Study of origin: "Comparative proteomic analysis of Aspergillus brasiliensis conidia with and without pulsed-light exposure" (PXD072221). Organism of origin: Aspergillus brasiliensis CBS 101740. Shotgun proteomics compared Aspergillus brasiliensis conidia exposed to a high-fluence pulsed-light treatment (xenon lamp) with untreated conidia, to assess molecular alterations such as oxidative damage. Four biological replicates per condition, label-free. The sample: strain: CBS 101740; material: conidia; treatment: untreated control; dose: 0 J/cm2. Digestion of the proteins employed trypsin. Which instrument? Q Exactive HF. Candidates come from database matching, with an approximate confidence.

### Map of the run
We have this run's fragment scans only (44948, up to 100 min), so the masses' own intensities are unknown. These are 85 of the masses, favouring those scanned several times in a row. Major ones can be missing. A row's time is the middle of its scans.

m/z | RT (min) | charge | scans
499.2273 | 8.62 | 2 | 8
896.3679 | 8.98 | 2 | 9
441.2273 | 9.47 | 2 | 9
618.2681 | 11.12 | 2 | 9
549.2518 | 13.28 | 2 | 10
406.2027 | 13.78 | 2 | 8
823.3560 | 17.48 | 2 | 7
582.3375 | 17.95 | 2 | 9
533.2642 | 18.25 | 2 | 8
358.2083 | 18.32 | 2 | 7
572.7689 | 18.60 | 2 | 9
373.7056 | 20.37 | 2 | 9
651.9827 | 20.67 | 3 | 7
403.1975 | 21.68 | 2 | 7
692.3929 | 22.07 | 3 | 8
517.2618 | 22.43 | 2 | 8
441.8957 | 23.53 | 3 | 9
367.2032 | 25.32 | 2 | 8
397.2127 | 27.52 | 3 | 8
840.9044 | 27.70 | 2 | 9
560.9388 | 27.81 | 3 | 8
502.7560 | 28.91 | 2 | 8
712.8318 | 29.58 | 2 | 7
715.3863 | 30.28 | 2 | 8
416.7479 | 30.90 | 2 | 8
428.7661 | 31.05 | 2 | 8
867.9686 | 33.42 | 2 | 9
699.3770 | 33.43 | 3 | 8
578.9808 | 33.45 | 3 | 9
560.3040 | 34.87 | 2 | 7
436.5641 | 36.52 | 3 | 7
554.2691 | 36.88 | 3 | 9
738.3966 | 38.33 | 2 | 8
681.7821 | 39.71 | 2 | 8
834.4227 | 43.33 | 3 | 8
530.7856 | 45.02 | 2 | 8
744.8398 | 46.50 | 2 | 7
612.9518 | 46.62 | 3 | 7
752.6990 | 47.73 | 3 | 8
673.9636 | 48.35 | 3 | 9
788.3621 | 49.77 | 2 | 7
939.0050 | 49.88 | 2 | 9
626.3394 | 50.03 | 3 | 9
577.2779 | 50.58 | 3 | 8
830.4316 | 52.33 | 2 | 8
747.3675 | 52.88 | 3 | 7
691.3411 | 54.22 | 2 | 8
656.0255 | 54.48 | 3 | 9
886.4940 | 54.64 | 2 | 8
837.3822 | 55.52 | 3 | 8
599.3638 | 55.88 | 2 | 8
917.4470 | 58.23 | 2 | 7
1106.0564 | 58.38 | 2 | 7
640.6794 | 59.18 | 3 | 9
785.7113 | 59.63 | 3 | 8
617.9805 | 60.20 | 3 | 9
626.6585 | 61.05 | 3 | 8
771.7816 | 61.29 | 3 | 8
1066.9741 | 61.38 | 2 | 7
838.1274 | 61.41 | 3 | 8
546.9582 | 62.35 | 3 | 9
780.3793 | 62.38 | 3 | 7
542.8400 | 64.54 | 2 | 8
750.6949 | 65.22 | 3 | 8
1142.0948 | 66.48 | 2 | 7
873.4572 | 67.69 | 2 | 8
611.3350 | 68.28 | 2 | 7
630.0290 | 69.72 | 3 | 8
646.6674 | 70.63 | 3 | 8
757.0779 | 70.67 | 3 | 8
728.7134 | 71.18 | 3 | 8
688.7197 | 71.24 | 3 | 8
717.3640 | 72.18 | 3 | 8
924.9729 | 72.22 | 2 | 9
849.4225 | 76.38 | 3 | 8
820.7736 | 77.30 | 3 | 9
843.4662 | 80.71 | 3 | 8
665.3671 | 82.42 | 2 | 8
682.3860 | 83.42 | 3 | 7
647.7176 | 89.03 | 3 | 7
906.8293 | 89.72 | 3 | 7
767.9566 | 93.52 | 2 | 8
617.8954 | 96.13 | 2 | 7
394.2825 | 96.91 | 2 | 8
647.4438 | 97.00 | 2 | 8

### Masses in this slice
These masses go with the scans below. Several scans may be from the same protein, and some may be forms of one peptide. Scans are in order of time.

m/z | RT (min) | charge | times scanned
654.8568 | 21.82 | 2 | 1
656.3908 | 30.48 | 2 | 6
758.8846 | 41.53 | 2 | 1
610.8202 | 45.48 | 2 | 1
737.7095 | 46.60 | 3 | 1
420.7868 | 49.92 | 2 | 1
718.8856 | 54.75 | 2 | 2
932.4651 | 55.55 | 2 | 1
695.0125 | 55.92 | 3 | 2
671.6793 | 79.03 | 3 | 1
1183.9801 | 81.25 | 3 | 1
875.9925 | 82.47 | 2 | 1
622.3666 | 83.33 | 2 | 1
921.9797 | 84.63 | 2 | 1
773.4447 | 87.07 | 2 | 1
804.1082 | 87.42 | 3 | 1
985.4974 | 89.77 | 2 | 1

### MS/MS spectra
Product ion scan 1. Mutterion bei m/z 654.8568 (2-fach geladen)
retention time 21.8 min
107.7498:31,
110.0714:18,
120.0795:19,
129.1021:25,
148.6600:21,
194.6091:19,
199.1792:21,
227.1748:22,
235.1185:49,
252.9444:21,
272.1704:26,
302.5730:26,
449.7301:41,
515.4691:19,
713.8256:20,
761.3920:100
Proposed peptide: LLSPHPAGTYPR (prob. 90%)
Source protein: Sialidase domain-containing protein (ASPBRDRAFT_50009, A0A1L9UZ85)
Assigned peaks:
107.7498:31 ?,
110.0714:18 imm. H,
120.0795:19 ?,
129.1021:25 ?,
148.6600:21 ?,
194.6091:19 ?,
199.1792:21 a2,
227.1748:22 b2,
235.1185:49 int(PH),
252.9444:21 ?,
272.1704:26 y2,
302.5730:26 ?,
449.7301:41 y8++,
515.4691:19 ?,
713.8256:20 ?,
761.3920:100 y7

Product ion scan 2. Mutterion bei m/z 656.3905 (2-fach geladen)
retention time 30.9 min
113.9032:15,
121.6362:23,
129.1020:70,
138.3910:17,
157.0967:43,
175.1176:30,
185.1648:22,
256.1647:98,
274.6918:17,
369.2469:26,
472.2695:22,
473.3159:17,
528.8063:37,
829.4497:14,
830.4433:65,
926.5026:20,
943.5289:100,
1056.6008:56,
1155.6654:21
Proposed peptide: unassigned

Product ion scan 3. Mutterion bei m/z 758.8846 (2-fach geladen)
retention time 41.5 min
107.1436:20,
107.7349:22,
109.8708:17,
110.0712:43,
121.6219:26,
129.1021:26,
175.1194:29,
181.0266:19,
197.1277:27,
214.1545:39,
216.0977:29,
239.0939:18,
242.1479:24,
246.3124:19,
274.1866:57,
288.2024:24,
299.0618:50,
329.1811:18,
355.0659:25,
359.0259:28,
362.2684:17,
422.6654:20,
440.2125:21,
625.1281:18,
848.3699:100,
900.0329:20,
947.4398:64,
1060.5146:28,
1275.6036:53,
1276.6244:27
Proposed peptide: QISQLVGASEDDVR (prob. 99%)
Source protein: Carbamoyl phosphate synthase arginine-specific large chain, mitochondrial (ASPBRDRAFT_126460, A0A1L9UJQ2)
Assigned peaks:
107.1436:20 ?,
107.7349:22 ?,
109.8708:17 ?,
110.0712:43 ?,
121.6219:26 ?,
129.1021:26 ?,
175.1194:29 y1,
181.0266:19 ?,
197.1277:27 ?,
214.1545:39 a2,
216.0977:29 int(SQ),
239.0939:18 ?,
242.1479:24 b2,
246.3124:19 ?,
274.1866:57 y2,
288.2024:24 ?,
299.0618:50 ?,
329.1811:18 b3,
355.0659:25 ?,
359.0259:28 ?,
362.2684:17 ?,
422.6654:20 ?,
440.2125:21 b4-NH3,
625.1281:18 ?,
848.3699:100 y8,
900.0329:20 ?,
947.4398:64 y9,
1060.5146:28 y10,
1275.6036:53 y12,
1276.6244:27 ?

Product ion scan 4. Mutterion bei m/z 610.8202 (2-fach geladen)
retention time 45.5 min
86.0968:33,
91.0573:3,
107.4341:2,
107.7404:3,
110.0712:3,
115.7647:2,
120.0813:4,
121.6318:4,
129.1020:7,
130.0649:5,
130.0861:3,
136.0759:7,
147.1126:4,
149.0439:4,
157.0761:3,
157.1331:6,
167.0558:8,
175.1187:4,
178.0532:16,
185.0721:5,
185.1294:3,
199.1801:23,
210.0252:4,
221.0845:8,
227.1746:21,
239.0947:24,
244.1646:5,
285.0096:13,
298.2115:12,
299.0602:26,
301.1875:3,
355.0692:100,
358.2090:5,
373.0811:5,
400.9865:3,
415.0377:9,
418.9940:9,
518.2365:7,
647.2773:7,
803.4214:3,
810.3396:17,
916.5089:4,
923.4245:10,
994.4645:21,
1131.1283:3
Proposed peptide: LLALYEC[+57.0215]GGPK (prob. 99%)
Source protein: Sialidase domain-containing protein (ASPBRDRAFT_50009, A0A1L9UZ85)
Assigned peaks:
86.0968:33 imm. L/I,
91.0573:3 ?,
107.4341:2 ?,
107.7404:3 ?,
110.0712:3 ?,
115.7647:2 ?,
120.0813:4 ?,
121.6318:4 ?,
129.1020:7 y1-H2O,
130.0649:5 ?,
130.0861:3 y1-NH3,
136.0759:7 imm. Y,
147.1126:4 y1,
149.0439:4 ?,
157.0761:3 ?,
157.1331:6 ?,
167.0558:8 ?,
175.1187:4 ?,
178.0532:16 ?,
185.0721:5 ?,
185.1294:3 ?,
199.1801:23 a2,
210.0252:4 ?,
221.0845:8 ?,
227.1746:21 b2,
239.0947:24 ?,
244.1646:5 y2,
285.0096:13 ?,
298.2115:12 b3,
299.0602:26 ?,
301.1875:3 y3,
355.0692:100 ?,
358.2090:5 y4,
373.0811:5 ?,
400.9865:3 ?,
415.0377:9 ?,
418.9940:9 ?,
518.2365:7 y5,
647.2773:7 y6,
803.4214:3 ?,
810.3396:17 y7,
916.5089:4 ?,
923.4245:10 y8,
994.4645:21 y9,
1131.1283:3 ?

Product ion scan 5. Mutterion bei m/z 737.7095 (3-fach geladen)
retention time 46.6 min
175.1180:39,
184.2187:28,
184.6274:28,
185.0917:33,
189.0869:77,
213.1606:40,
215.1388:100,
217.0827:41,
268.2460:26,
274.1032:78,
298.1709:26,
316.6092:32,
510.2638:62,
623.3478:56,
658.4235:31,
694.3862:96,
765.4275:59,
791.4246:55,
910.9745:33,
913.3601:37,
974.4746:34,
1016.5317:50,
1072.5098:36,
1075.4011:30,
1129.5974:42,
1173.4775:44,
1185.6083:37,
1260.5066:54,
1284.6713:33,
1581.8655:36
Proposed peptide: SEGVEQPSIVLYKDFDEKK (prob. 90%)
Source protein: Protein disulfide-isomerase (ASPBRDRAFT_191653, A0A1L9UUR7)
Assigned peaks:
175.1180:39 ?,
184.2187:28 ?,
184.6274:28 ?,
185.0917:33 ?,
189.0869:77 a2,
213.1606:40 ?,
215.1388:100 ?,
217.0827:41 b2,
268.2460:26 ?,
274.1032:78 b3,
298.1709:26 ?,
316.6092:32 ?,
510.2638:62 ?,
623.3478:56 ?,
658.4235:31 ?,
694.3862:96 ?,
765.4275:59 ?,
791.4246:55 y13++,
910.9745:33 y15-H2O++,
913.3601:37 ?,
974.4746:34 ?,
1016.5317:50 ?,
1072.5098:36 y8,
1075.4011:30 ?,
1129.5974:42 ?,
1173.4775:44 ?,
1185.6083:37 y9,
1260.5066:54 ?,
1284.6713:33 y10,
1581.8655:36 y13

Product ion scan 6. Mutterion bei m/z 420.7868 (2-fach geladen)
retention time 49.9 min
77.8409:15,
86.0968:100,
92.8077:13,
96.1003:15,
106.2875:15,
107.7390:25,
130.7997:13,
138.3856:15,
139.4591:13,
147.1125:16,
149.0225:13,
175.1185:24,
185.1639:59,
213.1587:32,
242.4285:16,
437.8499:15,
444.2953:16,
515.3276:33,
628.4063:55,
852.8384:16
Proposed peptide: IVLAIVGR (prob. 99%)
Source protein: SCD domain-containing protein (ASPBRDRAFT_137034, A0A1L9U5D4)
Assigned peaks:
77.8409:15 ?,
86.0968:100 imm. L/I,
92.8077:13 ?,
96.1003:15 ?,
106.2875:15 ?,
107.7390:25 ?,
130.7997:13 ?,
138.3856:15 ?,
139.4591:13 ?,
147.1125:16 ?,
149.0225:13 ?,
175.1185:24 y1,
185.1639:59 a2,
213.1587:32 b2,
242.4285:16 ?,
437.8499:15 ?,
444.2953:16 y4,
515.3276:33 y5,
628.4063:55 y6,
852.8384:16 ?

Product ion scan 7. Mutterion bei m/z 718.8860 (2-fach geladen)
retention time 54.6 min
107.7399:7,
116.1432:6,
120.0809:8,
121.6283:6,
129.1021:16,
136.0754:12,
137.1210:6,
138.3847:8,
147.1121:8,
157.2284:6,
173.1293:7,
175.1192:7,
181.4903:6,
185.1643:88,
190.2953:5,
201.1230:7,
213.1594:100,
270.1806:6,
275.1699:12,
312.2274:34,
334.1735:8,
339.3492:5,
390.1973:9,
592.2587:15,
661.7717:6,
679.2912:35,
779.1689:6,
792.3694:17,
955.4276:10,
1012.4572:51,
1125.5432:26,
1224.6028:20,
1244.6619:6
Proposed peptide: IVVIGYISSDDQK (prob. 99%)
Source protein: Protein disulfide-isomerase (ASPBRDRAFT_191653, A0A1L9UUR7)
Assigned peaks:
107.7399:7 ?,
116.1432:6 ?,
120.0809:8 ?,
121.6283:6 ?,
129.1021:16 y1-H2O,
136.0754:12 imm. Y,
137.1210:6 ?,
138.3847:8 ?,
147.1121:8 y1,
157.2284:6 ?,
173.1293:7 int(IS-CO),
175.1192:7 ?,
181.4903:6 ?,
185.1643:88 a2,
190.2953:5 ?,
201.1230:7 int(IS),
213.1594:100 b2,
270.1806:6 int(VIG),
275.1699:12 y2,
312.2274:34 b3,
334.1735:8 int(IGY),
339.3492:5 ?,
390.1973:9 y3,
592.2587:15 y5,
661.7717:6 ?,
679.2912:35 y6,
779.1689:6 ?,
792.3694:17 y7,
955.4276:10 y8,
1012.4572:51 y9,
1125.5432:26 y10,
1224.6028:20 y11,
1244.6619:6 ?

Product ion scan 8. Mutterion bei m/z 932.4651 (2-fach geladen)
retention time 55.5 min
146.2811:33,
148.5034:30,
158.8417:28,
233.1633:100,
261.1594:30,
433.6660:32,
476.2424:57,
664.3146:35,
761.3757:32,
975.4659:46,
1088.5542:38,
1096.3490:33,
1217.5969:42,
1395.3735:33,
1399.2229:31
Proposed peptide: FIEGAQEIDVDAVASNGK as its M+1 isotope (prob. 90%)
Source protein: Carbamoyl phosphate synthase arginine-specific large chain, mitochondrial (ASPBRDRAFT_126460, A0A1L9UJQ2)
Assigned peaks:
146.2811:33 ?,
148.5034:30 ?,
158.8417:28 ?,
233.1633:100 a2,
261.1594:30 b2,
433.6660:32 ?,
476.2424:57 y5,
664.3146:35 ?,
761.3757:32 y8,
975.4659:46 y10,
1088.5542:38 y11,
1096.3490:33 ?,
1217.5969:42 y12,
1395.3735:33 ?,
1399.2229:31 ?

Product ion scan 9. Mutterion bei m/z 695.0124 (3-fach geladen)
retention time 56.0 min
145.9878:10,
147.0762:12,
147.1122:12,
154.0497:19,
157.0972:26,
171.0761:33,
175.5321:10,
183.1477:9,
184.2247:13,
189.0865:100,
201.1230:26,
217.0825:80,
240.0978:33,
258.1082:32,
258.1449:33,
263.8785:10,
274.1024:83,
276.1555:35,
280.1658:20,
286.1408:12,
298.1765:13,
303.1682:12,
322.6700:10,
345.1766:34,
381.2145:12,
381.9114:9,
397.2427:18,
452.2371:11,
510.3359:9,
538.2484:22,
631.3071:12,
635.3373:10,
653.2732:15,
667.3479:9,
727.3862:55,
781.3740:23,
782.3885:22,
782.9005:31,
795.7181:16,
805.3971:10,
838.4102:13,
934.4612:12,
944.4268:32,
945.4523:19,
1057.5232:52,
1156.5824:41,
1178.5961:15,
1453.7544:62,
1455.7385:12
Against scan 5, this peptide measures about 128.09 Da lighter. Shared peaks include scan 5's b2 and b3. Moved by the same mass, divided by the ion's charge: that scan's y8 to 944.4268 (y7 here), y9 to 1057.5232 (y8 here), y10 to 1156.5824 (y9 here), y13 to 1453.7544 (y12 here), y13++ to 727.3862 (y12++ here).
Proposed peptide: SEGVEQPSIVLYKDFDEK (prob. 99%)
Source protein: Protein disulfide-isomerase (ASPBRDRAFT_191653, A0A1L9UUR7)
Assigned peaks:
145.9878:10 ?,
147.0762:12 ?,
147.1122:12 y1,
154.0497:19 ?,
157.0972:26 int(GV),
171.0761:33 ?,
175.5321:10 ?,
183.1477:9 ?,
184.2247:13 ?,
189.0865:100 a2,
201.1230:26 int(SI),
217.0825:80 b2,
240.0978:33 int(EQ-H2O),
258.1082:32 int(EQ),
258.1449:33 y2-H2O,
263.8785:10 ?,
274.1024:83 b3,
276.1555:35 y2,
280.1658:20 int(PSI-H2O),
286.1408:12 int(EGV),
298.1765:13 int(PSI),
303.1682:12 ?,
322.6700:10 ?,
345.1766:34 ?,
381.2145:12 ?,
381.9114:9 ?,
397.2427:18 int(PSIV),
452.2371:11 ?,
510.3359:9 ?,
538.2484:22 y4,
631.3071:12 ?,
635.3373:10 y10++,
653.2732:15 y5,
667.3479:9 ?,
727.3862:55 y12++,
781.3740:23 y6,
782.3885:22 ?,
782.9005:31 y13-NH3++,
795.7181:16 ?,
805.3971:10 ?,
838.4102:13 b15-NH3++,
934.4612:12 ?,
944.4268:32 y7,
945.4523:19 ?,
1057.5232:52 y8,
1156.5824:41 y9,
1178.5961:15 ?,
1453.7544:62 y12,
1455.7385:12 ?

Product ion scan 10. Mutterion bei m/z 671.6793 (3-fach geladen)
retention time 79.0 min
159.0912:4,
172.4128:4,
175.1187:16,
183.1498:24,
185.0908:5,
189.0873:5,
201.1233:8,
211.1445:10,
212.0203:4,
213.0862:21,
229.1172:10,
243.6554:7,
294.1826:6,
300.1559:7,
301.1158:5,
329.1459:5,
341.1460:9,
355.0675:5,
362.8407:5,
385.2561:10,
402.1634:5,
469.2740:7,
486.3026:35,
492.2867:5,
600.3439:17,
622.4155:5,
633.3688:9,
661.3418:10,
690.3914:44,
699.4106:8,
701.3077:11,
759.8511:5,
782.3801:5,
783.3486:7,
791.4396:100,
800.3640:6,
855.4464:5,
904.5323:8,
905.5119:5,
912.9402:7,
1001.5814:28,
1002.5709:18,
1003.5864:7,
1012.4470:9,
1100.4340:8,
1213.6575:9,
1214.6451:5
Proposed peptide: IDATANDVPDPITGFPTLR (prob. 99%)
Source protein: Protein disulfide-isomerase (ASPBRDRAFT_191653, A0A1L9UUR7)
Assigned peaks:
159.0912:4 ?,
172.4128:4 ?,
175.1187:16 y1,
183.1498:24 int(PI-CO),
185.0908:5 int(PD-CO),
189.0873:5 ?,
201.1233:8 a2,
211.1445:10 int(PI),
212.0203:4 ?,
213.0862:21 int(PD),
229.1172:10 b2,
243.6554:7 y4++,
294.1826:6 ?,
300.1559:7 b3,
301.1158:5 int(AND),
329.1459:5 int(NDV),
341.1460:9 ?,
355.0675:5 ?,
362.8407:5 ?,
385.2561:10 ?,
402.1634:5 int(TAND),
469.2740:7 y4-NH3,
486.3026:35 y4,
492.2867:5 y9-H2O++,
600.3439:17 ?,
622.4155:5 ?,
633.3688:9 y5,
661.3418:10 ?,
690.3914:44 y6,
699.4106:8 ?,
701.3077:11 b7,
759.8511:5 ?,
782.3801:5 ?,
783.3486:7 b8-NH3,
791.4396:100 y7,
800.3640:6 ?,
855.4464:5 ?,
904.5323:8 y8,
905.5119:5 ?,
912.9402:7 ?,
1001.5814:28 y9,
1002.5709:18 ?,
1003.5864:7 ?,
1012.4470:9 b10,
1100.4340:8 ?,
1213.6575:9 y11,
1214.6451:5 ?

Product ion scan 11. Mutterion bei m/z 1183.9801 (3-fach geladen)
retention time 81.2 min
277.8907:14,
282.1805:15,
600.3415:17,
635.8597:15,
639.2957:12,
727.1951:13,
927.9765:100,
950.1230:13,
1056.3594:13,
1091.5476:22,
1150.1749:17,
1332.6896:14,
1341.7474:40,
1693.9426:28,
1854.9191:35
Proposed peptide: KLVGNAQLEFVAAPALAPPEVQVNPELLAEYEK as its M+2 isotope (prob. 60%)
Source protein: GTP-binding nuclear protein (ASPBRDRAFT_40949, A0A1L9UNS6), if the peptide is right
Assigned peaks:
277.8907:14 ?,
282.1805:15 int(PAL),
600.3415:17 b11++,
635.8597:15 b12++,
639.2957:12 y5,
727.1951:13 ?,
927.9765:100 y16++,
950.1230:13 ?,
1056.3594:13 ?,
1091.5476:22 y9,
1150.1749:17 ?,
1332.6896:14 ?,
1341.7474:40 b13,
1693.9426:28 b17,
1854.9191:35 y16

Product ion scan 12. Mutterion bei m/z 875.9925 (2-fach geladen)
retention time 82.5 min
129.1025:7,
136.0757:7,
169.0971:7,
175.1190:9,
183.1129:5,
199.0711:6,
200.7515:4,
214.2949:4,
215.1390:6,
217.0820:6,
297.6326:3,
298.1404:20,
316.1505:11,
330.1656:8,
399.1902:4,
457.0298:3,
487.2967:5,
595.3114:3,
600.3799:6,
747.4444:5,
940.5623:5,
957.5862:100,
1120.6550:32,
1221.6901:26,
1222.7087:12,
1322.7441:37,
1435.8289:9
Proposed peptide: VSEITTYPLFLQALR (prob. 99%)
Source protein: chitinase (ASPBRDRAFT_51278, A0A1L9UV98)
Assigned peaks:
129.1025:7 ?,
136.0757:7 imm. Y,
169.0971:7 b2-H2O,
175.1190:9 y1,
183.1129:5 ?,
199.0711:6 int(SE-H2O),
200.7515:4 ?,
214.2949:4 ?,
215.1390:6 int(IT),
217.0820:6 int(SE),
297.6326:3 ?,
298.1404:20 b3-H2O,
316.1505:11 b3,
330.1656:8 int(SEI),
399.1902:4 ?,
457.0298:3 ?,
487.2967:5 y4,
595.3114:3 ?,
600.3799:6 y5,
747.4444:5 y6,
940.5623:5 y8-NH3,
957.5862:100 y8,
1120.6550:32 y9,
1221.6901:26 y10,
1222.7087:12 ?,
1322.7441:37 y11,
1435.8289:9 y12

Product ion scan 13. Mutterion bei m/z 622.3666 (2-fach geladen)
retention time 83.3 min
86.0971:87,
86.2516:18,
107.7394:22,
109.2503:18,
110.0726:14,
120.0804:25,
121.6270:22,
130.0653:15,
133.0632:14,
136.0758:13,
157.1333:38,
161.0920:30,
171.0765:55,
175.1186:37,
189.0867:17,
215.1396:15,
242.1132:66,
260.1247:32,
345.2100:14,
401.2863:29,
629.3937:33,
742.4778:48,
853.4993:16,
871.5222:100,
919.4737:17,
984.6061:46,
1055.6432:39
Proposed peptide: TSAIELLDLIR (prob. 99%)
Source protein: SCD domain-containing protein (ASPBRDRAFT_137034, A0A1L9U5D4)
Assigned peaks:
86.0971:87 imm. L/I,
86.2516:18 ?,
107.7394:22 ?,
109.2503:18 ?,
110.0726:14 ?,
120.0804:25 ?,
121.6270:22 ?,
130.0653:15 ?,
133.0632:14 ?,
136.0758:13 ?,
157.1333:38 ?,
161.0920:30 a2,
171.0765:55 b2-H2O,
175.1186:37 y1,
189.0867:17 b2,
215.1396:15 ?,
242.1132:66 b3-H2O,
260.1247:32 b3,
345.2100:14 ?,
401.2863:29 y3,
629.3937:33 y5,
742.4778:48 y6,
853.4993:16 ?,
871.5222:100 y7,
919.4737:17 ?,
984.6061:46 y8,
1055.6432:39 y9

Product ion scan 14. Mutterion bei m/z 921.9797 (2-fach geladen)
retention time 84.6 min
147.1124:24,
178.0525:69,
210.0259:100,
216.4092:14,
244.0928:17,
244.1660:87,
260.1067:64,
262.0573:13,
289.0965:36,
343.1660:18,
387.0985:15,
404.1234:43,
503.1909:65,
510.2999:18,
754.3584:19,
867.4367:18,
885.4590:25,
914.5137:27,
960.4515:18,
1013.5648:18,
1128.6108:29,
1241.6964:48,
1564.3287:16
Proposed peptide: VC[+57.0215]QDVLDVLDESLIPK (prob. 90%)
Source protein: 14-3-3 domain-containing protein (ASPBRDRAFT_197436, A0A1L9UGE7)
Assigned peaks:
147.1124:24 y1,
178.0525:69 ?,
210.0259:100 ?,
216.4092:14 ?,
244.0928:17 int(QD),
244.1660:87 y2,
260.1067:64 b2,
262.0573:13 ?,
289.0965:36 int(C[+57.0215]Q),
343.1660:18 ?,
387.0985:15 ?,
404.1234:43 int(C[+57.0215]QD),
503.1909:65 b4,
510.2999:18 ?,
754.3584:19 ?,
867.4367:18 ?,
885.4590:25 ?,
914.5137:27 y8,
960.4515:18 ?,
1013.5648:18 ?,
1128.6108:29 y10,
1241.6964:48 y11,
1564.3287:16 ?

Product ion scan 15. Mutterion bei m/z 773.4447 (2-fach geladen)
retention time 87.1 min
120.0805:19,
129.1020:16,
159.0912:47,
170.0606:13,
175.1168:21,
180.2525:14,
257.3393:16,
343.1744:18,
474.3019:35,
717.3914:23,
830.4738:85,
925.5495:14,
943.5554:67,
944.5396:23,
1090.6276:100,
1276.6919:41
Proposed peptide: IGVWFILQDLSVR (prob. 99%)
Source protein: Velvet complex subunit B (ASPBRDRAFT_119931, A0A1L9UTC7)
Assigned peaks:
120.0805:19 imm. F,
129.1020:16 ?,
159.0912:47 imm. W,
170.0606:13 ?,
175.1168:21 y1,
180.2525:14 ?,
257.3393:16 ?,
343.1744:18 int(GVW),
474.3019:35 y4,
717.3914:23 y6,
830.4738:85 y7,
925.5495:14 y8-H2O,
943.5554:67 y8,
944.5396:23 ?,
1090.6276:100 y9,
1276.6919:41 y10

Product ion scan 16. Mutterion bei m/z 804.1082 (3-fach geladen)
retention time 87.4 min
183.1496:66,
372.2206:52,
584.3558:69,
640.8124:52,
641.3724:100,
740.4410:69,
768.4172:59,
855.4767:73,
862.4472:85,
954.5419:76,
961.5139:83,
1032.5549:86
Proposed peptide: ALNEINIPIAESIAVSTVDEALK (prob. 60%)
Source protein: Carbamoyl phosphate synthase arginine-specific large chain, mitochondrial (ASPBRDRAFT_126460, A0A1L9UJQ2), if the peptide is right
Assigned peaks:
183.1496:66 ?,
372.2206:52 ?,
584.3558:69 ?,
640.8124:52 ?,
641.3724:100 ?,
740.4410:69 ?,
768.4172:59 b7,
855.4767:73 ?,
862.4472:85 y8,
954.5419:76 ?,
961.5139:83 y9,
1032.5549:86 y10

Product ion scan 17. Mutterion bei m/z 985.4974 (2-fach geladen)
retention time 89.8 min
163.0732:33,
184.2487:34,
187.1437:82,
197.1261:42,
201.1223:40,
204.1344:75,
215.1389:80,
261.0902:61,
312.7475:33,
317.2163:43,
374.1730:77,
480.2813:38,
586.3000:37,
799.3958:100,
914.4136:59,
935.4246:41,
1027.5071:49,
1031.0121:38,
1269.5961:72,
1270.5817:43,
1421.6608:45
Proposed peptide: TLMELLNQLDGFDYLGK (prob. 99%)
Source protein: AAA+ ATPase domain-containing protein (ASPBRDRAFT_128516, A0A1L9UGN4)
Assigned peaks:
163.0732:33 ?,
184.2487:34 ?,
187.1437:82 a2,
197.1261:42 b2-H2O,
201.1223:40 ?,
204.1344:75 y2,
215.1389:80 b2,
261.0902:61 int(ME),
312.7475:33 ?,
317.2163:43 y3,
374.1730:77 int(LME),
480.2813:38 y4,
586.3000:37 ?,
799.3958:100 y7,
914.4136:59 y8,
935.4246:41 ?,
1027.5071:49 y9,
1031.0121:38 ?,
1269.5961:72 y11,
1270.5817:43 ?,
1421.6608:45 ?

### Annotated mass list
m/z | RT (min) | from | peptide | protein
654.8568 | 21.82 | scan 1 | LLSPHPAGTYPR | Sialidase domain-containing protein (A0A1L9UZ85)
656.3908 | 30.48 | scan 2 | unassigned | -
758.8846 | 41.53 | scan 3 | QISQLVGASEDDVR | Carbamoyl phosphate synthase arginine-specific large chain, mitochondrial (A0A1L9UJQ2)
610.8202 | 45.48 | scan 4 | LLALYEC[+57.0215]GGPK | Sialidase domain-containing protein (A0A1L9UZ85)
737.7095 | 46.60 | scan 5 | SEGVEQPSIVLYKDFDEKK | Protein disulfide-isomerase (A0A1L9UUR7)
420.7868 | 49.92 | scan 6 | IVLAIVGR | SCD domain-containing protein (A0A1L9U5D4)
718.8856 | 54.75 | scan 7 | IVVIGYISSDDQK | Protein disulfide-isomerase (A0A1L9UUR7)
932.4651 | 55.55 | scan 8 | FIEGAQEIDVDAVASNGK as its M+1 isotope | Carbamoyl phosphate synthase arginine-specific large chain, mitochondrial (A0A1L9UJQ2)
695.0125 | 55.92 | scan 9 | SEGVEQPSIVLYKDFDEK | Protein disulfide-isomerase (A0A1L9UUR7)
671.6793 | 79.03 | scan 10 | IDATANDVPDPITGFPTLR | Protein disulfide-isomerase (A0A1L9UUR7)
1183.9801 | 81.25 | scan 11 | KLVGNAQLEFVAAPALAPPEVQVNPELLAEYEK as its M+2 isotope (uncertain) | GTP-binding nuclear protein (A0A1L9UNS6), if the peptide is right
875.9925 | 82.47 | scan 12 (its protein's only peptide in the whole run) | VSEITTYPLFLQALR | chitinase (A0A1L9UV98) (rests on one peptide)
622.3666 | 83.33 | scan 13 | TSAIELLDLIR | SCD domain-containing protein (A0A1L9U5D4)
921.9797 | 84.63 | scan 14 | VC[+57.0215]QDVLDVLDESLIPK | 14-3-3 domain-containing protein (A0A1L9UGE7)
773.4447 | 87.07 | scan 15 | IGVWFILQDLSVR | Velvet complex subunit B (A0A1L9UTC7)
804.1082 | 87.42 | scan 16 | ALNEINIPIAESIAVSTVDEALK (uncertain) | Carbamoyl phosphate synthase arginine-specific large chain, mitochondrial (A0A1L9UJQ2), if the peptide is right
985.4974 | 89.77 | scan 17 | TLMELLNQLDGFDYLGK | AAA+ ATPase domain-containing protein (A0A1L9UGN4)

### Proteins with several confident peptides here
- Scans 1 and 4: 2 peptides of Sialidase domain-containing protein (ASPBRDRAFT_50009, A0A1L9UZ85). These scans cover residues 53-64 and 360-370 of its 378 residues.
- Scans 3 and 8: 2 peptides of Carbamoyl phosphate synthase arginine-specific large chain, mitochondrial (ASPBRDRAFT_126460, A0A1L9UJQ2). These scans cover residues 583-596 and 837-854 of its 1172 residues. Scan 16 may belong here too.
- Scans 5, 7, 9 and 10: 4 peptides of Protein disulfide-isomerase (ASPBRDRAFT_191653, A0A1L9UUR7). These scans cover residues 151-163, 192-210 and 421-439 of its 515 residues.
- Scans 6 and 13: 2 peptides of SCD domain-containing protein (ASPBRDRAFT_137034, A0A1L9U5D4). These scans cover residues 473-483 and 1068-1075 of its 1217 residues.